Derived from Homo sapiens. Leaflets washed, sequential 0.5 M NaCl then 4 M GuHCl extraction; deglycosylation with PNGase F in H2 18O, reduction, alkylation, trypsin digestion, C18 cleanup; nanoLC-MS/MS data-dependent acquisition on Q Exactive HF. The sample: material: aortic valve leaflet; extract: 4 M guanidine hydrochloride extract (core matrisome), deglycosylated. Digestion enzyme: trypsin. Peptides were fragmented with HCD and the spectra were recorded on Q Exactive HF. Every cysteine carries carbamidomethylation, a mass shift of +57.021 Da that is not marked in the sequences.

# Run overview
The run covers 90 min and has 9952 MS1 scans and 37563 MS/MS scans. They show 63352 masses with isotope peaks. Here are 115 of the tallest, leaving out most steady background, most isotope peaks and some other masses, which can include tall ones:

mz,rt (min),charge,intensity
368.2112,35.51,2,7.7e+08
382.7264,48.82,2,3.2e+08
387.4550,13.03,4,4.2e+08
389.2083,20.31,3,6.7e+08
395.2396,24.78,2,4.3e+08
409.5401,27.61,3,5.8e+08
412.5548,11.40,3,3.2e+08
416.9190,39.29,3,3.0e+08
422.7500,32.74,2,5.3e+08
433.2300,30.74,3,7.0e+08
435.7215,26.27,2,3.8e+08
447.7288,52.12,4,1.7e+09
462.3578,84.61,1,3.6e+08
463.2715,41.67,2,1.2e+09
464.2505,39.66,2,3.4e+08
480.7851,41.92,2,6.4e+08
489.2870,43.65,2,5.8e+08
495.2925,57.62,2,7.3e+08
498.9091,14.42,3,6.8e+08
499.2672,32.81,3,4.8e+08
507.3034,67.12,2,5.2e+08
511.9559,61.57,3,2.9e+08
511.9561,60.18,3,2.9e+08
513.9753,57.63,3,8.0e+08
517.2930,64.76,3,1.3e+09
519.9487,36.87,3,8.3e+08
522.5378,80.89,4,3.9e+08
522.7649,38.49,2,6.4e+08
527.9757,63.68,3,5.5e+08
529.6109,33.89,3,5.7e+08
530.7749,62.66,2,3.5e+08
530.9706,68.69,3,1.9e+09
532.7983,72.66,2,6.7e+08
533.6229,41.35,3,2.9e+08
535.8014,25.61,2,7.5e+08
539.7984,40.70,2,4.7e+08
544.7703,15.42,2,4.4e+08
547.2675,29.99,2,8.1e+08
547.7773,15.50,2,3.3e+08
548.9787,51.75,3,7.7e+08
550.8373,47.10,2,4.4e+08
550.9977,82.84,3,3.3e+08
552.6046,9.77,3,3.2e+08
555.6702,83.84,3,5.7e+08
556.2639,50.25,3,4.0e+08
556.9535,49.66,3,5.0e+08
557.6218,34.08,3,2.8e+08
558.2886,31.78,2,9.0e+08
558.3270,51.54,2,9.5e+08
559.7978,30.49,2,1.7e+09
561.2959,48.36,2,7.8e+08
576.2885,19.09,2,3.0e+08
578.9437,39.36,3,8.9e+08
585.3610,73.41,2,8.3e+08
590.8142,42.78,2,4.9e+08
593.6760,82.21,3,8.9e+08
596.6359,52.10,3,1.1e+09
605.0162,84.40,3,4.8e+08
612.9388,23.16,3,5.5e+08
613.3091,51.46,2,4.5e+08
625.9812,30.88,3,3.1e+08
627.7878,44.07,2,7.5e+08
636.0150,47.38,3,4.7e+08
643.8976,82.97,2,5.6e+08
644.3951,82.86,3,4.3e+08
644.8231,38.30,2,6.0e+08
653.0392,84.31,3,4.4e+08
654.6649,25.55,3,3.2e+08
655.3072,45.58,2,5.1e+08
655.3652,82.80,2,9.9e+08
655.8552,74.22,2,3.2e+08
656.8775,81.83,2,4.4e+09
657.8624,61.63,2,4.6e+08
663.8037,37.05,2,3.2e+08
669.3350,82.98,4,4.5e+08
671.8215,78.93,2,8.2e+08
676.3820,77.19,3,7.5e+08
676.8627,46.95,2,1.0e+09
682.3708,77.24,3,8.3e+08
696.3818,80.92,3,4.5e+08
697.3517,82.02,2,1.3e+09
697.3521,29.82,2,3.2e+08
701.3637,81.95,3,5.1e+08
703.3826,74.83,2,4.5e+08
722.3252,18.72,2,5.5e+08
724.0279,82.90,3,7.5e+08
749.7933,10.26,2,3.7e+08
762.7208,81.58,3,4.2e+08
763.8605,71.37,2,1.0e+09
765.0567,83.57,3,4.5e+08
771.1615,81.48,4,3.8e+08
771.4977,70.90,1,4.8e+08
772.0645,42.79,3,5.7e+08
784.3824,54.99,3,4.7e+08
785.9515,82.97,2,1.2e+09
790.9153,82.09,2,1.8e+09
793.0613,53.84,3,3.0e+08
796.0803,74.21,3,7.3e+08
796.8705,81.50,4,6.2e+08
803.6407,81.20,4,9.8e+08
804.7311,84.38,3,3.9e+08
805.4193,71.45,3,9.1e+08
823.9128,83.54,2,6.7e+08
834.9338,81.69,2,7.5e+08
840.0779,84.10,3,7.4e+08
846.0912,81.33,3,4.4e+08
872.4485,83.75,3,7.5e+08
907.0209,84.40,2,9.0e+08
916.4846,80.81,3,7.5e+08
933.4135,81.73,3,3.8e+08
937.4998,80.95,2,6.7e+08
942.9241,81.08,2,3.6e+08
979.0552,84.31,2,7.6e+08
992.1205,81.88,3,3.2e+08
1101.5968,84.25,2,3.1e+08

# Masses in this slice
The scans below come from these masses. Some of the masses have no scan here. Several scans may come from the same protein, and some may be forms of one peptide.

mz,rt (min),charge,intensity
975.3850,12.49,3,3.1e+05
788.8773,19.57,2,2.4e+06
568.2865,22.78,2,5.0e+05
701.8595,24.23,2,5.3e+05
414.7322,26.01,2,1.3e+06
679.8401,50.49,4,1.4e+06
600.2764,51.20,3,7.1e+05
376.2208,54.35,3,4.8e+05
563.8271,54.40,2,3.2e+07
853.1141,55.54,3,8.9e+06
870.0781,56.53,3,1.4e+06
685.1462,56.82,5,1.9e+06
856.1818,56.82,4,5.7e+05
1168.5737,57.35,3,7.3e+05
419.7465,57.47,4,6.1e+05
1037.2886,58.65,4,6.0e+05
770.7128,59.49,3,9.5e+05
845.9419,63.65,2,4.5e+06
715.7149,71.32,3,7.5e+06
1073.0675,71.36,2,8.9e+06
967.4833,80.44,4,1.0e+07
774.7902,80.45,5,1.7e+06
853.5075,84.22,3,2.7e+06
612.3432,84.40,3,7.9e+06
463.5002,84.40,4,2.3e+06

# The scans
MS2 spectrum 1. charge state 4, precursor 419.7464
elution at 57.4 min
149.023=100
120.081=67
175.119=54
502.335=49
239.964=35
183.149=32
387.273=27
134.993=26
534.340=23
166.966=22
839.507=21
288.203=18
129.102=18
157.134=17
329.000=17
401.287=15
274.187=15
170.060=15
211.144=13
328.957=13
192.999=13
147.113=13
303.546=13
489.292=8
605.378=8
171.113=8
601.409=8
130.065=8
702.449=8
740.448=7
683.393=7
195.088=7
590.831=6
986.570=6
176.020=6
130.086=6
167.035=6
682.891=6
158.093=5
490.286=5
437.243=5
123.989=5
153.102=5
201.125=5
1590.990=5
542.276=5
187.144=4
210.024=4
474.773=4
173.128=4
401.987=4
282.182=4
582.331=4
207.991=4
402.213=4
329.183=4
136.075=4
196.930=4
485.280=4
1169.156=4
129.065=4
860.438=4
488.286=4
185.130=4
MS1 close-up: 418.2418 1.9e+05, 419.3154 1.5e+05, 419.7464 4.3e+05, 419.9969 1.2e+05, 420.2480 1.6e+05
Possible peptides:
1. TPLALGHFHTVTLLR [firm]
Fragment annotation: 120.081 F immonium, 158.093 y1-17, 171.113 a2, 175.119 y1, 282.182 internal PLA, 288.203 y2, 401.287 y3, 485.280 y8-17^2, 502.335 y4, 590.831 y10^2, 601.409 y5, 682.891 y12^2, 683.393 y12^2+i, 702.449 y6, 839.507 y7, 986.570 y8

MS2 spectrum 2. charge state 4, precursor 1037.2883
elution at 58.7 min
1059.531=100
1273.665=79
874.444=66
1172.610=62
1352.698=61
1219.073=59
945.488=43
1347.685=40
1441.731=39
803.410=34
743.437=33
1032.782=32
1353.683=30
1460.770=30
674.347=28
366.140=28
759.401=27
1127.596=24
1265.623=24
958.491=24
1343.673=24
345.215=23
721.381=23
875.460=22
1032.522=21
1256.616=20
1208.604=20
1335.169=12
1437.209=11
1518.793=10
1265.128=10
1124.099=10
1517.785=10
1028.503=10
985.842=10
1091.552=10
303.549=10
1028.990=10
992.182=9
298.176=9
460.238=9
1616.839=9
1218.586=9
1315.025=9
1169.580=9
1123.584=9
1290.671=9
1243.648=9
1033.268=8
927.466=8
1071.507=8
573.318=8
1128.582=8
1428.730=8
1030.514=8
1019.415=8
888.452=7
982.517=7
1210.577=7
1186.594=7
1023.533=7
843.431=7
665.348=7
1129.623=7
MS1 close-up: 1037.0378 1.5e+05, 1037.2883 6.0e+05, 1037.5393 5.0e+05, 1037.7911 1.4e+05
Possible peptides:
1. TTLTGLRPGTEYGIGVSAVKEDKESNPATINAATELDTPK picked at isotope +1 [tentative]
2. TTLTGLRPGTEYGIGVSAVKEDKESN[Deamidated]PATINAATELDTPK [speculative]
Fragment annotation (first sequence): 298.176 b3-18, 345.215 y3, 460.238 y4, 573.318 y5, 665.348 b13-18^2, 674.347 b13^2, 721.381 y14^2, 743.437 b7, 759.401 b15^2, 803.410 y7, 843.431 b17-18^2, 874.444 y8, 927.466 y9-18, 945.488 y9, 1032.522 precursor-18^4, 1032.782 precursor-17^4, 1059.531 y10, 1123.584 b22^2, 1127.596 b11, 1172.610 y11, 1243.648 y36^3, 1256.616 y12-17, 1265.128 y24^2, 1265.623 y24^2+i, 1273.665 y12, 1290.671 b12, 1315.025 y38^3, 1343.673 b26-18^2, 1347.685 b13, 1352.698 b26^2, 1441.731 y14, 1460.770 b14, 1517.785 b15, 1518.793 b15+i, 1616.839 b16

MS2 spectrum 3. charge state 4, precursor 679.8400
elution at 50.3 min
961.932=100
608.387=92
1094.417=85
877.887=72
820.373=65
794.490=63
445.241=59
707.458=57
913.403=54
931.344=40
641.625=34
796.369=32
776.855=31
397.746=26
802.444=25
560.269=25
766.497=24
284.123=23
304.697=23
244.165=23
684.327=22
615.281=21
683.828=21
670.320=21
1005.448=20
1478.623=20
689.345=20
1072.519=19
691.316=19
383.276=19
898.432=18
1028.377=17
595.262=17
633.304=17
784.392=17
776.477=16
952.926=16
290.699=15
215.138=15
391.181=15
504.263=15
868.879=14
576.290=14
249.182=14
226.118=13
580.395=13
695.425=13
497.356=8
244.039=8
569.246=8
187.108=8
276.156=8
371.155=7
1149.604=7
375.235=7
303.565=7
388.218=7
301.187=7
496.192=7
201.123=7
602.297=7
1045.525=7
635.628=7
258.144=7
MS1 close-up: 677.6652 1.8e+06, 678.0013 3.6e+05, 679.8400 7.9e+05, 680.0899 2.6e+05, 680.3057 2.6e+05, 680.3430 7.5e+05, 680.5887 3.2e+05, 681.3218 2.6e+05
Possible peptides:
1. LRLPQVSPADSGEYVCRVEN[Deamidated]GSGPK [firm]
Fragment annotation: 187.108 internal VS, 226.118 internal PQ, 244.165 y2, 284.123 internal PAD, 301.187 y3, 304.697 b5^2, 371.155 internal SPAD, 383.276 b3, 388.218 y4, 397.746 b7^2, 445.241 y5, 560.269 y6, 580.395 a5, 602.297 y11^2, 608.387 b5, 641.625 y18^3, 683.828 y12^2, 684.327 y12^2+i, 707.458 b6, 766.497 a7, 776.477 b7-18, 776.855 y14^2, 794.490 b7, 820.373 y15^2, 868.879 y16-18^2, 877.887 y16^2, 913.403 y17^2, 952.926 y18-18^2, 961.932 y18^2, 1005.448 y19^2

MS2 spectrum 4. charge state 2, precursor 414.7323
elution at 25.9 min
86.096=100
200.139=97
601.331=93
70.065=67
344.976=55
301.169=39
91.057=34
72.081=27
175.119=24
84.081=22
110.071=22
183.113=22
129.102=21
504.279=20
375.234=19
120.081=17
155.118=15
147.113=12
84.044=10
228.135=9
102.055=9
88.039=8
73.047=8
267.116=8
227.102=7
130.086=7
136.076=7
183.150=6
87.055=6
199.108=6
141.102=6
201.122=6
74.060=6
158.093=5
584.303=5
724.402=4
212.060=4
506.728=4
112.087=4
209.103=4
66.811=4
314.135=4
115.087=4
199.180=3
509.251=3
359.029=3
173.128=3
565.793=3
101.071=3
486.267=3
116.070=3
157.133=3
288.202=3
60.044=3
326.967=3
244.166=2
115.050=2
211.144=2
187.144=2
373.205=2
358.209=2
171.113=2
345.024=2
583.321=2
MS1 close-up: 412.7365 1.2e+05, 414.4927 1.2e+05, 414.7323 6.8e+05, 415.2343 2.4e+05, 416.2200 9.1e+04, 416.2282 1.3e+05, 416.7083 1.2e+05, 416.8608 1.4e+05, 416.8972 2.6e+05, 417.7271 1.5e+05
Possible peptides:
1. NLPESLR [firm]
Fragment annotation: 60.044 S immonium, 70.065 P immonium, 84.044 E-18 immonium, 86.096 L/I immonium, 87.055 a1, 102.055 E immonium, 112.087 R-17 immonium, 158.093 y1-17, 173.128 internal SL-28, 175.119 y1, 183.113 internal SL-18, 183.150 internal LP-28, 199.108 internal PE-28, 200.139 a2, 201.122 internal SL, 211.144 internal LP, 227.102 internal PE, 228.135 b2, 288.202 y2, 301.169 y5^2, 314.135 internal PES, 358.209 y3-17, 375.234 y3, 486.267 y4-18, 504.279 y4, 583.321 y5-18, 584.303 y5-17, 601.331 y5

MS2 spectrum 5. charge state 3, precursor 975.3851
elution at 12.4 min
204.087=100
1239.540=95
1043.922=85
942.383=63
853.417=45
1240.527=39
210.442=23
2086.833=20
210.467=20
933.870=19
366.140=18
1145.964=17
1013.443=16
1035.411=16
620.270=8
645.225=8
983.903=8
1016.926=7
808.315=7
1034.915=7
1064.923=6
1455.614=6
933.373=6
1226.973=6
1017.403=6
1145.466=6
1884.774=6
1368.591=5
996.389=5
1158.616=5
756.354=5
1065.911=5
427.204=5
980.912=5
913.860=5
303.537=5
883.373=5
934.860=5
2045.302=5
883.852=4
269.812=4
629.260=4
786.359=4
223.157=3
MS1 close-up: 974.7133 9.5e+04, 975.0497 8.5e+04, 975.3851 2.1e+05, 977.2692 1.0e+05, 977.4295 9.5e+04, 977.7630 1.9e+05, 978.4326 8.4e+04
Possible peptides:
1. GPNCSEPECPGNCHLR, glycosylated (about 1038 Da of glycan, composition uncertain), taking the precursor as the M+2 isotope peak [good]
Fragment annotation: 204.087 ox HexNAc, 366.140 ox HexHexNAc, 427.204 y7^2, 620.270 y10^2, 645.225 b6, 756.354 y6, 808.315 y13^2, 853.417 y7, 913.860 y15^2, 942.383 Y0^2, 1013.443 y8, 1043.922 Y1^2, 1145.466 Y2^2, 1239.540 y10, 1368.591 y11, 1455.614 y12, 2086.833 Y1

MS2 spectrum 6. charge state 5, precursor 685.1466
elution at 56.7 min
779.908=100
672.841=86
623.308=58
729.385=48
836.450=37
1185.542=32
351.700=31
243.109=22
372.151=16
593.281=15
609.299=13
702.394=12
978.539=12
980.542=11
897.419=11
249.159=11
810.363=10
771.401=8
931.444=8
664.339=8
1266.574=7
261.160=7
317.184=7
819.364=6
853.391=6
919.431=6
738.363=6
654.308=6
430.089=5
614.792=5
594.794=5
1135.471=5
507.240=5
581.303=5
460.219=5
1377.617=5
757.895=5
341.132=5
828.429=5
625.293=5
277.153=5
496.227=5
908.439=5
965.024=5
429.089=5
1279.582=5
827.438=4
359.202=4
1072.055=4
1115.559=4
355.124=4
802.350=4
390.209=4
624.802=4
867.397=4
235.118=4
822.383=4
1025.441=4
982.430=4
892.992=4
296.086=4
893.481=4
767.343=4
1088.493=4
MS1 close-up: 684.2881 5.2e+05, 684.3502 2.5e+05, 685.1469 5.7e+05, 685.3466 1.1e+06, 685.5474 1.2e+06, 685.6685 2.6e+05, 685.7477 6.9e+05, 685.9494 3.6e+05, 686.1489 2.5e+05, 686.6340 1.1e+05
Possible peptides:
1. NQELEDNVHISPN[Deamidated]GSIITIVGTRPSNHGTYR picked at isotope +2 [fair]
Fragment annotation: 243.109 b2, 355.124 b3-17, 372.151 b3, 594.794 y10^2, 614.792 y11-17^2, 623.308 y11^2, 672.841 y12^2, 729.385 y13^2, 771.401 y14-17^2, 779.908 y14^2, 827.438 y15-18^2, 836.450 y15^2, 892.992 y16^2, 931.444 y8, 965.024 y18^2, 1279.582 b11

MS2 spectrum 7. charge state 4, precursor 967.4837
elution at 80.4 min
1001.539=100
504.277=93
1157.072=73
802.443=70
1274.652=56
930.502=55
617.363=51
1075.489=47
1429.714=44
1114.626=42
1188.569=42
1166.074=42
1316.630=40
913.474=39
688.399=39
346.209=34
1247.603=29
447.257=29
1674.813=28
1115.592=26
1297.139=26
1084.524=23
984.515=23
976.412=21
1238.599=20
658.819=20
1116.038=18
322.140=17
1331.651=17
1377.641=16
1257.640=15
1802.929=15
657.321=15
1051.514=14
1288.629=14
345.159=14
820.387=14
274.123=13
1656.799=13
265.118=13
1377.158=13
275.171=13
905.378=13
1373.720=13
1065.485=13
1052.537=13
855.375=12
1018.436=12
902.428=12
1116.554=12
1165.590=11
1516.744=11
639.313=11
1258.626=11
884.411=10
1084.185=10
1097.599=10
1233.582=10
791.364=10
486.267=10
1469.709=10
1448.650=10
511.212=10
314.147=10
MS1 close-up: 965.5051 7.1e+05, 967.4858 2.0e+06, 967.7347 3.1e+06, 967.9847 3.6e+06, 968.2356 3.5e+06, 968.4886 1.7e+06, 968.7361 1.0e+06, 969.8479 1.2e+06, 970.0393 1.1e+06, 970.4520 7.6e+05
Possible peptides:
1. TYGLMDSHAVLQISSAKPSDAGTYVCLAQNALGTAQK [firm]
Fragment annotation: 265.118 b2, 274.123 internal CL, 275.171 y2, 314.147 internal AQN, 322.140 b3, 345.159 internal CLA, 346.209 y3, 447.257 y4, 486.267 y5-18, 504.277 y5, 617.363 y6, 658.819 b12^2, 688.399 y7, 802.443 y8, 905.378 b8, 913.474 y9-17, 930.502 y9, 976.412 b9, 984.515 y10-17, 1001.539 y10, 1051.514 b20^2, 1075.489 b10, 1084.185 b31^3, 1084.524 b31^3+i, 1097.599 y11-17, 1114.626 y11, 1157.072 b23-18^2, 1166.074 b23^2, 1188.569 b11, 1238.599 b24-18^2, 1247.603 b24^2, 1257.640 y12-17, 1274.652 y12, 1288.629 b25-17^2, 1297.139 b25^2, 1316.630 b12, 1331.651 y26-17^2, 1373.720 y13, 1377.158 b26^2, 1429.714 b13, 1516.744 b14, 1656.799 b16-18, 1674.813 b16, 1802.929 b17

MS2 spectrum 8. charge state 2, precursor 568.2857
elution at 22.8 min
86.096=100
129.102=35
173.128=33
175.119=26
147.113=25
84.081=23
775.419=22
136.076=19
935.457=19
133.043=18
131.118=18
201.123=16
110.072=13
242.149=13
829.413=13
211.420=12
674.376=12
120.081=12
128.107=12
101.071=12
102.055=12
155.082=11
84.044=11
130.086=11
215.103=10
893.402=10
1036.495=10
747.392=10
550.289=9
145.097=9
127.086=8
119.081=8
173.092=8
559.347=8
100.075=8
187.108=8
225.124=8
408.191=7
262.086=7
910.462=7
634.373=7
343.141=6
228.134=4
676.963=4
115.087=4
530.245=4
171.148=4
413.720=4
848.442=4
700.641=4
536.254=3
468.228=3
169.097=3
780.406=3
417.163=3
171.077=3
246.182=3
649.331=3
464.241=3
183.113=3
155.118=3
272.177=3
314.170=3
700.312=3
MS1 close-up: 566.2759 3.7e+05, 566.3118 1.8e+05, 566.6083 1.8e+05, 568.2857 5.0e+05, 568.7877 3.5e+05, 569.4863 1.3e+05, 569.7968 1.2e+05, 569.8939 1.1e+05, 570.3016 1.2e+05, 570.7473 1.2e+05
Possible peptides:
1. VTCTN[Deamidated]AELVK [firm]
Fragment annotation: 84.044 E-18 immonium, 84.081 K-17 immonium, 86.096 L/I immonium, 102.055 E immonium, 129.102 y1-18, 130.086 y1-17, 133.043 C(cam) immonium, 147.113 y1, 173.128 a2, 183.113 b2-18, 201.123 b2, 246.182 y2, 314.170 internal AEL, 343.141 b3-18, 417.163 internal TN[Deamidated]AE, 468.228 y8^2, 559.347 y5, 674.376 y6, 775.419 y7, 935.457 y8, 1036.495 y9

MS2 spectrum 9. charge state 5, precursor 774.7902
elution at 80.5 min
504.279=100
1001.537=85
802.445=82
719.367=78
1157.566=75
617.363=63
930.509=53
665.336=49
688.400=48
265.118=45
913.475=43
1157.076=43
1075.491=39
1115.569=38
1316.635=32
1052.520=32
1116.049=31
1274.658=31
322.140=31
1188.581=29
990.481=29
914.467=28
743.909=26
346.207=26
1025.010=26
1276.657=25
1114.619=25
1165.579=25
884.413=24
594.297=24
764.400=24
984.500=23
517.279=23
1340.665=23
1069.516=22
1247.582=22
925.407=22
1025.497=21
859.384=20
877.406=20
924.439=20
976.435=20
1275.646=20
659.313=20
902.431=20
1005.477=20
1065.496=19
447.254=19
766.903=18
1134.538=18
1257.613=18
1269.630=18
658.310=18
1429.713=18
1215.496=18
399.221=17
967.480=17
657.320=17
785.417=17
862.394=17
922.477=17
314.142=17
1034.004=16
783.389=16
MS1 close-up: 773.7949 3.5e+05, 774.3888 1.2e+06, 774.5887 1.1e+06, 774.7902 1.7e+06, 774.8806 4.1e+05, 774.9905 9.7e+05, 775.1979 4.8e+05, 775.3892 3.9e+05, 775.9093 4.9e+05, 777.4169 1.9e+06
Possible peptides:
1. TYGLMDSHAVLQISSAKPSDAGTYVCLAQNALGTAQK picked at isotope +3 [firm]
Fragment annotation: 265.118 b2, 322.140 b3, 346.207 y3, 447.254 y4, 504.279 y5, 617.363 y6, 688.400 y7, 785.417 y8-17, 802.445 y8, 913.475 y9-17, 930.509 y9, 967.480 precursor^4, 976.435 b9, 984.500 y10-17, 1001.537 y10, 1075.491 b10, 1114.619 y11, 1157.076 b23-18^2, 1157.566 b23-17^2, 1188.581 b11, 1247.582 b24^2, 1257.613 y12-17, 1274.658 y12, 1316.635 b12, 1429.713 b13

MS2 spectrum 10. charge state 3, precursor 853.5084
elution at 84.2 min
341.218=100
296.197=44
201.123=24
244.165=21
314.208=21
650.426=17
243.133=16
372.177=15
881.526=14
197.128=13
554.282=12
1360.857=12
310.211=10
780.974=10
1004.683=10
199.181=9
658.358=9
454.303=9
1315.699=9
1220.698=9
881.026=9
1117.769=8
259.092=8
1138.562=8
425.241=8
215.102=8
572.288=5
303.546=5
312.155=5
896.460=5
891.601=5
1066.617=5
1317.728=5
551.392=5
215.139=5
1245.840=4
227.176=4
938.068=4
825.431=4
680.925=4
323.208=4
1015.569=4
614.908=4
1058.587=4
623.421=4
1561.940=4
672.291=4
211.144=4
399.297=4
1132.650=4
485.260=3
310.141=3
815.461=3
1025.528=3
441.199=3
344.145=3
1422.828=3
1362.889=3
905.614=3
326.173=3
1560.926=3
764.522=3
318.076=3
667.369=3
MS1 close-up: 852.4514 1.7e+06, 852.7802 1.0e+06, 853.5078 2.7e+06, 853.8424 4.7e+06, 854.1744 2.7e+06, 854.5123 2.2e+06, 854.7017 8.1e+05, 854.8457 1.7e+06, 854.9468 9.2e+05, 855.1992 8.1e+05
Possible peptides:
1. LSLLEELSLAEN[Deamidated]QLLKLPVLPPK [firm]
Fragment annotation: 197.128 internal PV, 199.181 internal LL-28, 201.123 b2, 211.144 internal LP, 215.139 internal LE-28, 227.176 internal LL, 243.133 internal LE, 244.165 y2, 259.092 internal EE, 296.197 b3-18, 310.211 internal LPV, 314.208 b3, 323.208 y3-18, 341.218 y3, 372.177 internal LEE, 454.303 y4, 485.260 internal LLEE, 614.908 y11-17^2, 623.421 y11^2, 650.426 y6, 667.369 b6-18, 680.925 y12^2, 780.974 y14^2, 881.026 y16^2, 881.526 y16^2+i, 891.601 y8, 1004.683 y9, 1066.617 y19^2, 1117.769 y10, 1245.840 y11, 1360.857 y12, 1560.926 y14, 1561.940 y14+i

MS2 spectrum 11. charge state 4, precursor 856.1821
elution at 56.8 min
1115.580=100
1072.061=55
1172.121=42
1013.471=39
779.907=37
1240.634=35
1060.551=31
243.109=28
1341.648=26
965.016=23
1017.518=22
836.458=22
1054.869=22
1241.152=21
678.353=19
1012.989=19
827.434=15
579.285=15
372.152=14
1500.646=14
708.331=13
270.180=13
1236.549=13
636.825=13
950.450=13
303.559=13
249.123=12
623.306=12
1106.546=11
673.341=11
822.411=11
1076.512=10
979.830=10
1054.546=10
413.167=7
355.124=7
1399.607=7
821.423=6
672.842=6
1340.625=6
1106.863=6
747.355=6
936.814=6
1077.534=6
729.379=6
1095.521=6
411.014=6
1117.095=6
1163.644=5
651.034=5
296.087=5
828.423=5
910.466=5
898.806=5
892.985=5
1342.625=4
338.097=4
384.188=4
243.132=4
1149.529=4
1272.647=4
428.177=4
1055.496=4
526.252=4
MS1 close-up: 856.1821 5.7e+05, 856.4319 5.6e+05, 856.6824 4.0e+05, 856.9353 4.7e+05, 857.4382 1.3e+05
Possible peptides:
1. NQELEDNVHISPN[Deamidated]GSIITIVGTRPSNHGTYR picked at isotope +2 [fair]
2. NQELEDN[Deamidated]VHISPNGSIITIVGTRPSNHGTYR picked at isotope +2 [speculative]
3. NQELEDNVHISPNGSIITIVGTRPSNHGTYR picked at isotope +3 [speculative]
Fragment annotation (first sequence): 243.109 b2, 355.124 b3-17, 372.152 b3, 623.306 y11^2, 672.842 y12^2, 673.341 y12^2+i, 729.379 y13^2, 747.355 y6, 779.907 y14^2, 827.434 y15-18^2, 836.458 y15^2, 892.985 y16^2, 965.016 y18^2

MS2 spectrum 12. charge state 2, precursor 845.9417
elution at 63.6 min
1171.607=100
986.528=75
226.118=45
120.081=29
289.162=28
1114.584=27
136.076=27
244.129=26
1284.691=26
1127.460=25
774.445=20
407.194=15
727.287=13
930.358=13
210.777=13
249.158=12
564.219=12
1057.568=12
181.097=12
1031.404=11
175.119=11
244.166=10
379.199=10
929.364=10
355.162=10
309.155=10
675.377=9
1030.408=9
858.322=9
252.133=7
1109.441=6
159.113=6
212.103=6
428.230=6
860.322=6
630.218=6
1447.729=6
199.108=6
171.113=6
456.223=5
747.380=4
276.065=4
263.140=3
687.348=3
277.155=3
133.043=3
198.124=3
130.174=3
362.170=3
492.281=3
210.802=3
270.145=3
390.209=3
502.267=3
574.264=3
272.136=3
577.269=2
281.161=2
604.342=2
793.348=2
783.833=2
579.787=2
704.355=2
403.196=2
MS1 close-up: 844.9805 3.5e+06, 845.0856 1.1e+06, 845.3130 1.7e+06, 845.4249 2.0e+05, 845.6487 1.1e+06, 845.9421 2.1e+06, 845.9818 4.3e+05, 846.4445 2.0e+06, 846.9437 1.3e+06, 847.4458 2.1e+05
Possible peptides:
1. GSVYIGGAPDVATLTGGR [firm]
Fragment annotation: 136.076 Y immonium, 171.113 internal IG, 175.119 y1, 226.118 b3-18, 244.129 b3, 249.158 internal YI-28, 263.140 internal VY, 272.136 y3-17, 277.155 internal YI, 289.162 y3, 379.199 a4, 390.209 y4, 407.194 b4, 502.267 b5-18, 604.342 y6, 675.377 y7, 687.348 b8-18, 774.445 y8, 986.528 y10, 1057.568 y11, 1114.584 y12, 1171.607 y13, 1284.691 y14

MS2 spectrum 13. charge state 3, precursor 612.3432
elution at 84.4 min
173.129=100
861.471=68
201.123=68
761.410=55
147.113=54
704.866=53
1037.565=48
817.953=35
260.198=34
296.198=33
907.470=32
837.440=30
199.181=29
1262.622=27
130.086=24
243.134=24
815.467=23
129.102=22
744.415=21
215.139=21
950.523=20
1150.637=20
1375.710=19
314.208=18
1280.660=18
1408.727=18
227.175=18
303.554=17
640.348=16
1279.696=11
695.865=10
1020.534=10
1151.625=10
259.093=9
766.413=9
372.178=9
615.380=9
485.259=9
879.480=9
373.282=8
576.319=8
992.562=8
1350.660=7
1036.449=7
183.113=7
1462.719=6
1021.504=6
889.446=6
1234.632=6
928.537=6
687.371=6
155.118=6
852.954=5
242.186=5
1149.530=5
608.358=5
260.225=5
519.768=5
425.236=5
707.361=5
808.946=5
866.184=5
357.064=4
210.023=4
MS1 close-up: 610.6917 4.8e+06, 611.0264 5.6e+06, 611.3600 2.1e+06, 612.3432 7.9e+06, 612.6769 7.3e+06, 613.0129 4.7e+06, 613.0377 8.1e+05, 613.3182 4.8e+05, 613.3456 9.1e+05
Against scan 10, the neutral mass is about 723.50 Da lighter. Recurring here: that scan's b2 and b3. Shifted by that mass, divided by the ion's charge: scan 10's y14 to 837.440 (y7 here), y19^2 to 704.866 (y12^2 here).
Possible peptides:
1. LSLLEELSLAENQLLK, carrying a sodium ion in place of a proton (+21.982 Da) at an undetermined site [good]
Fragment annotation: 129.102 y1-18, 130.086 y1-17, 147.113 y1, 173.129 a2, 183.113 b2-18, 199.181 internal LL-28, 201.123 b2, 215.139 internal LE-28, 227.175 internal LL, 242.186 y2-18, 243.134 internal LE, 259.093 internal EE, 260.198 y2, 296.198 b3-18, 314.208 b3, 372.178 internal LEE, 373.282 y3, 485.259 internal LLEE, 615.380 y5, 640.348 y11^2, 695.865 y12-18^2, 704.866 y12^2, 761.410 y13^2, 766.413 y6, 808.946 y14-18^2, 817.953 y14^2, 837.440 y7, 852.954 y15-17^2, 861.471 y15^2, 950.523 y8, 1020.534 y9-17, 1037.565 y9, 1150.637 y10, 1279.696 y11, 1408.727 y12, 1462.719 b13

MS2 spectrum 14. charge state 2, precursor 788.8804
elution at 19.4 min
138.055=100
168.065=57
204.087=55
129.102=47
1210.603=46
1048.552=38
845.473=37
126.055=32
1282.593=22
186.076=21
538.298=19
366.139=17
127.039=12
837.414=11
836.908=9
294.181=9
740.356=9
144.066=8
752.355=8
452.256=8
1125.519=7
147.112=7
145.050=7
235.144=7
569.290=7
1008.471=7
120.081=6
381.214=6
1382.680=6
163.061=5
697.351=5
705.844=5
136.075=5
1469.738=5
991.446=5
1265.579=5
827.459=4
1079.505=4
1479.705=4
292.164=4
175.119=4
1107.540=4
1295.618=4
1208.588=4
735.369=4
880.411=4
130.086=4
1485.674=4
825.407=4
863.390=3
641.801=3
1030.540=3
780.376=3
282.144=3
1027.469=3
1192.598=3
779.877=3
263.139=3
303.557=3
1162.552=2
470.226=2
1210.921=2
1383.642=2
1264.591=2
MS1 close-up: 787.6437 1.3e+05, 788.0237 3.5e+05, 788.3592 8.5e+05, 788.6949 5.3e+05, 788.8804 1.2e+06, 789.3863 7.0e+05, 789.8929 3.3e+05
Possible peptides:
1. PPSSTVQQGQDASFK [firm]
Fragment annotation: 120.081 F immonium, 129.102 y1-18, 130.086 y1-17, 147.112 y1, 282.144 b3, 294.181 y2, 381.214 y3, 470.226 b5, 569.290 b6, 697.351 b7, 740.356 y14^2, 752.355 y7, 779.877 precursor-18^2, 780.376 precursor-17^2, 825.407 b8, 863.390 y8-17, 880.411 y8, 991.446 y9-17, 1008.471 y9, 1107.540 y10, 1125.519 b11, 1208.588 y11, 1265.579 b13-18, 1295.618 y12, 1479.705 y14

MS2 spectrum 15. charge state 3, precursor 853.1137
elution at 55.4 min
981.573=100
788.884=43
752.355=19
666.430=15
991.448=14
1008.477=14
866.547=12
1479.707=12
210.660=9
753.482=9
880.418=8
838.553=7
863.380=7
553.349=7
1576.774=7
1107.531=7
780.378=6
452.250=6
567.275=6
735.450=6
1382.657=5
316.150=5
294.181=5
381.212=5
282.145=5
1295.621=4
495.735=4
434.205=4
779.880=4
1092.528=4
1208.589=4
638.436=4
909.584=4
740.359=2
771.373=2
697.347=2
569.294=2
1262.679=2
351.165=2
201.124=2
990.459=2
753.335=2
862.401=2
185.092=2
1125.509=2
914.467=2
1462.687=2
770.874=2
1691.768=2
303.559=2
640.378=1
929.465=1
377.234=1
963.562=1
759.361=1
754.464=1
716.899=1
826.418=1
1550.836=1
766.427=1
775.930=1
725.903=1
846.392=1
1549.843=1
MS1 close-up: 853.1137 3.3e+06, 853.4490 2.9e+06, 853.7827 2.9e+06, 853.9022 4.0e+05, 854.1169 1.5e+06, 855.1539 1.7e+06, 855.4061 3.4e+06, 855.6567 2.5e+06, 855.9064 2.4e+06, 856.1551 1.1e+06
Compared with scan 14, this peptide measures about 980.57 Da heavier. Shared peaks include scan 14's y7, y8, y9, y10, y11, y12, y14 and y14^2. Moved by the same mass: scan 14's b6 to 1549.843 (b15 here).
Possible peptides:
1. LRSPVISIDPPSSTVQQGQDASFK [firm]
Fragment annotation: 185.092 internal SP, 201.124 internal IS, 282.145 internal PPS, 294.181 y2, 316.150 internal SID, 377.234 b7^2, 381.212 y3, 452.250 y4, 495.735 y9-18^2, 553.349 b5, 567.275 y5, 569.294 internal PPSSTV, 638.436 a6, 666.430 b6, 716.899 b14-18^2, 725.903 b14^2, 735.450 b7-18, 740.359 y14^2, 752.355 y7, 766.427 b15-18^2, 779.880 y15-18^2, 780.378 y15-17^2, 788.884 y15^2, 838.553 a8, 846.392 y16^2, 862.401 y8-18, 863.380 y8-17, 866.547 b8, 880.418 y8, 963.562 b9-18, 981.573 b9, 990.459 y9-18, 991.448 y9-17, 1008.477 y9, 1092.528 y21-17^2, 1107.531 y10, 1208.589 y11, 1295.621 y12, 1382.657 y13, 1462.687 y14-17, 1479.707 y14, 1549.843 b15, 1550.836 b15+i, 1576.774 y15, 1691.768 y16

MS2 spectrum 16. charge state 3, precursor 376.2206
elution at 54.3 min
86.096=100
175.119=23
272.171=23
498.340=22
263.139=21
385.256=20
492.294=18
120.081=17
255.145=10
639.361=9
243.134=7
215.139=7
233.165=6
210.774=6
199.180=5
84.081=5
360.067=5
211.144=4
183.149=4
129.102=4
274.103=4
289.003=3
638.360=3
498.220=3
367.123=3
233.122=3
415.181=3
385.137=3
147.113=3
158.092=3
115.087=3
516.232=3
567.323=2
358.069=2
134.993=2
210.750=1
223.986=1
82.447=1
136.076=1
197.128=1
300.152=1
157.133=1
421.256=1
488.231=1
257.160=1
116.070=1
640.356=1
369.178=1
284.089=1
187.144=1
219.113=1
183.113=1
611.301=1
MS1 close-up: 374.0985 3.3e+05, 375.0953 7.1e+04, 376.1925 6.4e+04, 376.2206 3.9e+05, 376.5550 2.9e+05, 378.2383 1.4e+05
Possible peptides:
1. LEGDTLIIPR [firm]
Fragment annotation: 86.096 L/I immonium, 158.092 y1-17, 175.119 y1, 183.149 internal IP-28, 211.144 internal IP, 215.139 a2, 243.134 b2, 255.145 y2-17, 272.171 y2, 274.103 internal GDT, 300.152 b3, 385.256 y3, 415.181 b4, 488.231 a5, 498.220 b5-18, 498.340 y4, 516.232 b5, 611.301 b6-18

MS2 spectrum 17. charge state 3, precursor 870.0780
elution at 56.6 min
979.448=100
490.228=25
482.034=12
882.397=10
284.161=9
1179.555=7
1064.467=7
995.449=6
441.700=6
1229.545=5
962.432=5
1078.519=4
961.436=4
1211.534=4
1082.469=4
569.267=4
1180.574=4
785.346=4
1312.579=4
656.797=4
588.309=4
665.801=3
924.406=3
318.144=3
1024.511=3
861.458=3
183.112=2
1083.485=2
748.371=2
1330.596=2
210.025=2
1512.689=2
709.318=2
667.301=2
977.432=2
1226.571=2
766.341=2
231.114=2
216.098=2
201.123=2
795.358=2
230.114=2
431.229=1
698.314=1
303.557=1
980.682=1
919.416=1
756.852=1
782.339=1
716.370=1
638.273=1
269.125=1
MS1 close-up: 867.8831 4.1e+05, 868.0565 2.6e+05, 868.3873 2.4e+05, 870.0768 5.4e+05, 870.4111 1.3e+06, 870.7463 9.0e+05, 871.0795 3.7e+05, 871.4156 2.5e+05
Possible peptides:
1. AASGPGPEQEASFTVTVPPSEGSSYR [firm]
Fragment annotation: 183.112 internal TV-18, 201.123 internal TV, 216.098 internal ASG, 230.114 b3, 269.125 b4-18, 441.700 y8^2, 490.228 y9^2, 569.267 y5, 667.301 b8, 698.314 y6, 785.346 y7, 795.358 b9, 882.397 y8, 924.406 b10, 961.436 y9-18, 962.432 y9-17, 977.432 b11-18, 979.448 y9, 995.449 b11, 1064.467 b12-18, 1078.519 y10, 1082.469 b12, 1179.555 y11, 1211.534 b13-18, 1229.545 b13, 1312.579 b14-18, 1330.596 b14, 1512.689 b16-18

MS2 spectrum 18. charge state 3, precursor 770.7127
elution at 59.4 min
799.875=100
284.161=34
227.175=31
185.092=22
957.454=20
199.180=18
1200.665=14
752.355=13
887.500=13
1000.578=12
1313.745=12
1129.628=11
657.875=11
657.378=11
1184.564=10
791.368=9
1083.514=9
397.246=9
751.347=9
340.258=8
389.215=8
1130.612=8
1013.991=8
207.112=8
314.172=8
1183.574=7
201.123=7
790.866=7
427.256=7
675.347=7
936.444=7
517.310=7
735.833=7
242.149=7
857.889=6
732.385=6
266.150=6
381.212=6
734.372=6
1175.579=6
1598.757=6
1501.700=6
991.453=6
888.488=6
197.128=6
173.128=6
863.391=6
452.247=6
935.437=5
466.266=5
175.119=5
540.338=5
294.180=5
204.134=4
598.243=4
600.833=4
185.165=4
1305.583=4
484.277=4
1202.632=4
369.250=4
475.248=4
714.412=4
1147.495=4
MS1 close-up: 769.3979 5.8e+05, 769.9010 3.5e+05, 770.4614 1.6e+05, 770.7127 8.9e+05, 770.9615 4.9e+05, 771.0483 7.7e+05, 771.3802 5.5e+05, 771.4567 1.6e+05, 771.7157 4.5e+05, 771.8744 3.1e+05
Possible peptides:
1. SPVISIDPPSSTVQQGQDASFK plus a sodium ion in place of a proton (+21.982 Da), site not determined [tentative]
Fragment annotation: 173.128 internal IS-28, 185.092 b2, 197.128 internal PV, 201.123 internal IS, 266.150 b3-18, 284.161 b3, 294.180 y2, 369.250 a4, 381.212 y3, 397.246 b4, 452.247 y4, 466.266 b5-18, 484.277 b5, 751.347 y14^2, 790.866 y15-18^2, 791.368 y15-17^2, 799.875 y15^2, 888.488 b9-18, 957.454 y18^2, 1013.991 y19^2, 1501.700 y14, 1598.757 y15

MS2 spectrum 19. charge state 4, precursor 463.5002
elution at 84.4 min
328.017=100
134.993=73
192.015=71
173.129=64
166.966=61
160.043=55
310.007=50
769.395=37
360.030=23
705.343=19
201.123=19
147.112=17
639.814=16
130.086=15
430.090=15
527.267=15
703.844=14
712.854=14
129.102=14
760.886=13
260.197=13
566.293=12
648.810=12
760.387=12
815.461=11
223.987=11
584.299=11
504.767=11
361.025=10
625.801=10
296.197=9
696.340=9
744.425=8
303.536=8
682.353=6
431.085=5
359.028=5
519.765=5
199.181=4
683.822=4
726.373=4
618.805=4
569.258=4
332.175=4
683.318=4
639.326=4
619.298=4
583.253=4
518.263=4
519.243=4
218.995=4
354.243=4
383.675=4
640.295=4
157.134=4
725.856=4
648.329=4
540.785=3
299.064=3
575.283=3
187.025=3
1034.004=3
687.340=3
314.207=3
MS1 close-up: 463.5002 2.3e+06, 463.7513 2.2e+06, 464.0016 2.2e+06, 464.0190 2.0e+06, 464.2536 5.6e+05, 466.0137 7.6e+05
Relative to scan 13, this peptide measures about 15.96 Da heavier. Shared peaks include that scan's b2, b3, y1 and y2. Shifted by that mass, divided by the ion's charge: that scan's y11^2 to 648.329, y12^2 to 712.854, y13^2 to 769.395.
Possible peptides:
1. LSLLEELSLAENQLLK plus a calcium ion in place of two protons (+37.947 Da), site not determined [good]
Fragment annotation: 129.102 y1-18, 130.086 y1-17, 147.112 y1, 173.129 a2, 201.123 b2, 260.197 y2, 296.197 b3-18, 314.207 b3, 639.326 y11-18^2, 639.814 y11-17^2, 648.329 y11^2, 703.844 y12-18^2, 712.854 y12^2, 744.425 y6, 760.387 y13-18^2, 760.886 y13-17^2, 769.395 y13^2, 815.461 y7

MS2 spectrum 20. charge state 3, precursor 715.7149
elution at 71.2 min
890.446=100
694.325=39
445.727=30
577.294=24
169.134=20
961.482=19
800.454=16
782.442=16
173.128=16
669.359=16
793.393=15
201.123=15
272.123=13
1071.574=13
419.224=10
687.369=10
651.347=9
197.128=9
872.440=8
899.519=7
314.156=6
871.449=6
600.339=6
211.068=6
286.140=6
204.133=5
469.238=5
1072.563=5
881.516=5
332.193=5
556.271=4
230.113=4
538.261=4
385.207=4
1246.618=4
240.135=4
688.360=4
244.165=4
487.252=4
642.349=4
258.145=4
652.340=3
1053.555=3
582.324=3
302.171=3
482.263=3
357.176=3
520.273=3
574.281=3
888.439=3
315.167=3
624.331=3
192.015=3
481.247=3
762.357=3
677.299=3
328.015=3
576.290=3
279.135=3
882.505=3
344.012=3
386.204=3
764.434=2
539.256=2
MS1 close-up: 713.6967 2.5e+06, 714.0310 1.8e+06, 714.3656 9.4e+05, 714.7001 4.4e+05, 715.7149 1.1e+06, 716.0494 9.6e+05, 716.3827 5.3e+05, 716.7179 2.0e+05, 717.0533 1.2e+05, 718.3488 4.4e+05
Possible peptides:
1. SLTQGSLIVGDLAPVN[Deamidated]GTSQGK picked at isotope +2 [good]
Fragment annotation: 173.128 a2, 201.123 b2, 204.133 y2, 240.135 internal GSL-18, 258.145 internal GSL, 272.123 internal VGD, 286.140 internal GDL, 302.171 b3, 315.167 y3-17, 332.193 y3, 357.176 internal GDLA, 385.207 internal IVGD, 386.204 internal QGSL, 419.224 y4, 469.238 b5-18, 487.252 b5, 520.273 y5, 556.271 b6-18, 574.281 b6, 577.294 y6, 669.359 b7-18, 687.369 b7, 782.442 b8-18, 800.454 b8, 881.516 b9-18, 888.439 y9, 899.519 b9, 1053.555 b11-18, 1071.574 b11, 1072.563 y11

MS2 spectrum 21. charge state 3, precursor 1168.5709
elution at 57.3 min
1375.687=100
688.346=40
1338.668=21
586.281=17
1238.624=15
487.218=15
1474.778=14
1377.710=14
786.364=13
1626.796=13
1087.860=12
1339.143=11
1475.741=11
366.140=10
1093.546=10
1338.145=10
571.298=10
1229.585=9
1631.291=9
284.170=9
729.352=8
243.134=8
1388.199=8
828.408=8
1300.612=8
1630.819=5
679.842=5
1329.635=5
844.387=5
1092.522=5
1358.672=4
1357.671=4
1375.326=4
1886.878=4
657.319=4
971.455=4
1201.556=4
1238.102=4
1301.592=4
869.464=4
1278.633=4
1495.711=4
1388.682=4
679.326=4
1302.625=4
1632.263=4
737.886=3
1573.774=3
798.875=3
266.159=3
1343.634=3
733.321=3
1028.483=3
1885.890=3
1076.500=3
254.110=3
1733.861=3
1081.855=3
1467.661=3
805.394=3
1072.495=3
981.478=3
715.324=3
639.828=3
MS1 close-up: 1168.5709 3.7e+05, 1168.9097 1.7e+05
Possible peptides:
1. IEPSSSQVAEGQTLDLN[Deamidated]CVVPGQSHAQVTWHK [fair]
2. IEPSSSQVAEGQTLDLNCVVPGQSHAQVTWHK picked at isotope +1 [speculative]
3. IEPSSSQVAEGQ[Deamidated]TLDLNCVVPGQSHAQVTWHK [speculative]
Fragment annotation (first sequence): 243.134 b2, 266.159 y2-18, 284.170 y2, 487.218 internal PSSSQ, 571.298 y4, 586.281 internal PSSSQV, 639.828 y11^2, 679.842 y12-17^2, 688.346 y12^2, 729.352 b7, 737.886 y13^2, 828.408 b8, 869.464 y7, 981.478 y17^2, 1028.483 b10, 1087.860 y30^3, 1093.546 y9, 1229.585 y22-18^2, 1238.624 y22^2, 1278.633 y11, 1329.635 y24-18^2, 1338.668 y24^2, 1357.671 y12-18, 1358.672 y12-17, 1375.687 y12, 1388.199 y25^2, 1474.778 y13, 1495.711 y27^2, 1573.774 y29-18^2, 1631.291 y30^2, 1733.861 y15

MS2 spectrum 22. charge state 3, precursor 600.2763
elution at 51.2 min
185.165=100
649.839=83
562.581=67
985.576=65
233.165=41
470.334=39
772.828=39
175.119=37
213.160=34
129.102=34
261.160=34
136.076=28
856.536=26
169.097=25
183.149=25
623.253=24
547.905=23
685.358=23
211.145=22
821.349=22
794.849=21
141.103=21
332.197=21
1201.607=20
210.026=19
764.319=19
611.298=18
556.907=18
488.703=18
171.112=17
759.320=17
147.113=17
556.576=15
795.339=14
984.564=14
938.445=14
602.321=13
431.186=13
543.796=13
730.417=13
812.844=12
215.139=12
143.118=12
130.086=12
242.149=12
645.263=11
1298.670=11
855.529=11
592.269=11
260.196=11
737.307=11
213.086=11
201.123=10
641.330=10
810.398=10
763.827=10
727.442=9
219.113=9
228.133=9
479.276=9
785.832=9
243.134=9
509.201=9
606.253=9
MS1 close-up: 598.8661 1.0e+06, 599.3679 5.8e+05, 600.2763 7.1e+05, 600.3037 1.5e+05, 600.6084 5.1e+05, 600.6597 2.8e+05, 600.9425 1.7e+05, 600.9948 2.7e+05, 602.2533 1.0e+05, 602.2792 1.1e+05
Possible peptides:
1. LPAVEPTDQAQYLCR, carrying a calcium ion in place of two protons (+37.947 Da) at an undetermined site [fair]
Fragment annotation: 136.076 Y immonium, 175.119 y1, 183.149 a2, 211.145 b2, 562.581 y14^3, 611.298 y4, 645.263 y10^2, 759.320 y12^2, 785.832 y13-18^2, 794.849 y13^2, 810.398 y6, 938.445 y7

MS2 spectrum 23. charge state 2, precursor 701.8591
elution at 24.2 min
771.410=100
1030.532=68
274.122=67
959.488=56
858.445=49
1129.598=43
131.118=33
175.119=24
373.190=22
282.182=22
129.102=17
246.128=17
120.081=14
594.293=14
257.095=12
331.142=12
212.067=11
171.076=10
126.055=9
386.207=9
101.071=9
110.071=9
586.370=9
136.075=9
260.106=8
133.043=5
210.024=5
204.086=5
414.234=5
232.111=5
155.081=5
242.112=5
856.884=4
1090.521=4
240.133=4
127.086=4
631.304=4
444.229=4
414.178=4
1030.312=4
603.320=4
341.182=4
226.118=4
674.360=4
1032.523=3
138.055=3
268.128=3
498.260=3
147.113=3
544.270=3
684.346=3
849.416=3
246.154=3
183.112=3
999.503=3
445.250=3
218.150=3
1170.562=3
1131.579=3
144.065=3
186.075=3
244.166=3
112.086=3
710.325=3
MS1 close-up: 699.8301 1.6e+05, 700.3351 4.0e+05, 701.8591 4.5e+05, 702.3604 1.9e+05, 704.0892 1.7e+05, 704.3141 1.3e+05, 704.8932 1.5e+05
Possible peptides:
1. LCVATSPAGTAQAR [firm]
Fragment annotation: 101.071 Q immonium, 112.086 R-17 immonium, 133.043 C(cam) immonium, 175.119 y1, 226.118 internal PAG, 232.111 internal CV-28, 246.128 a2, 246.154 y2, 260.106 internal CV, 274.122 b2, 331.142 internal CVA, 373.190 b3, 386.207 y8^2, 444.229 b4, 445.250 y4, 603.320 y6, 674.360 y7, 771.410 y8, 858.445 y9, 959.488 y10, 1030.532 y11, 1129.598 y12

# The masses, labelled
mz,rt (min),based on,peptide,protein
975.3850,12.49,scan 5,"GPNCSEPECPGNCHLR, glycosylated (about 1038 Da of glycan, composition uncertain), taking the precursor as the M+2 isotope peak",TNC
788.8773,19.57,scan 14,PPSSTVQQGQDASFK,HSPG2
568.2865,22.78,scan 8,VTCTN[Deamidated]AELVK,C5
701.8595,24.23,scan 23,LCVATSPAGTAQAR,HSPG2
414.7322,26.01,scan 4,NLPESLR,OGN (or a close relative)
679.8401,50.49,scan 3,LRLPQVSPADSGEYVCRVEN[Deamidated]GSGPK,HSPG2
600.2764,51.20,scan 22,"LPAVEPTDQAQYLCR and a calcium ion in place of two protons (+37.947 Da), position not fixed by the fragments (uncertain)","HSPG2, if the peptide is right"
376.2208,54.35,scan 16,LEGDTLIIPR,HSPG2
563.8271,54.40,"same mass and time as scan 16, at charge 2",LEGDTLIIPR,HSPG2
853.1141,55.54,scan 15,LRSPVISIDPPSSTVQQGQDASFK,HSPG2
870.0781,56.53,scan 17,AASGPGPEQEASFTVTVPPSEGSSYR,HSPG2
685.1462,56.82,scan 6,NQELEDNVHISPN[Deamidated]GSIITIVGTRPSNHGTYR picked at isotope +2 (uncertain),"HSPG2, if the peptide is right"
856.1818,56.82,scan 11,NQELEDNVHISPN[Deamidated]GSIITIVGTRPSNHGTYR picked at isotope +2 (uncertain),HSPG2
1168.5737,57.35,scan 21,IEPSSSQVAEGQTLDLN[Deamidated]CVVPGQSHAQVTWHK (modification uncertain),HSPG2
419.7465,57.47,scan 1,TPLALGHFHTVTLLR,HSPG2
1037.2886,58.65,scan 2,TTLTGLRPGTEYGIGVSAVKEDKESNPATINAATELDTPK picked at isotope +1 (uncertain),TNC
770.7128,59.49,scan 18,SPVISIDPPSSTVQQGQDASFK with a sodium ion in place of a proton (+21.982 Da); the site is not settled (only a guess),"HSPG2, if the peptide is right"
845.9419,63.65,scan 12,GSVYIGGAPDVATLTGGR,HSPG2
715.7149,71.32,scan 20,SLTQGSLIVGDLAPVN[Deamidated]GTSQGK picked at isotope +2,HSPG2
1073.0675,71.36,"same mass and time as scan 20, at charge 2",SLTQGSLIVGDLAPVN[Deamidated]GTSQGK picked at isotope +2,HSPG2
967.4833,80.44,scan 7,TYGLMDSHAVLQISSAKPSDAGTYVCLAQNALGTAQK,HSPG2
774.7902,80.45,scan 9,TYGLMDSHAVLQISSAKPSDAGTYVCLAQNALGTAQK picked at isotope +3,HSPG2
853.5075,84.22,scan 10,LSLLEELSLAEN[Deamidated]QLLKLPVLPPK,OGN
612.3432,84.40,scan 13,"LSLLEELSLAENQLLK and a sodium ion in place of a proton (+21.982 Da), position not fixed by the fragments",OGN
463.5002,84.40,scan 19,"LSLLEELSLAENQLLK, carrying a calcium ion in place of two protons (+37.947 Da) at an undetermined site",OGN

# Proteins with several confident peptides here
- Scans 1, 3, 7, 9, 11, 12, 14, 15, 16, 17, 20, 21 and 23: 12 peptides of Basement membrane-specific heparan sulfate proteoglycan core protein (HSPG2, P98160). These scans cover residues 2024-2037, 2102-2126, 2345-2376, 2993-3042, 3060-3090, 3160-3196, 3258-3267, 3750-3786 and 4330-4347 of its 4391 residues. Scans 6, 18 and 22 may belong here too.
- Scans 2 and 5: 2 peptides of Tenascin (TNC, P24821). These scans cover residues 182-197 and 950-989 of its 2201 residues.
- Scans 4, 10, 13 and 19: 3 peptides of Mimecan (OGN, P20774). These scans cover residues 166-188 and 231-237 of its 298 residues. 1 of the peptides could also come from a close relative.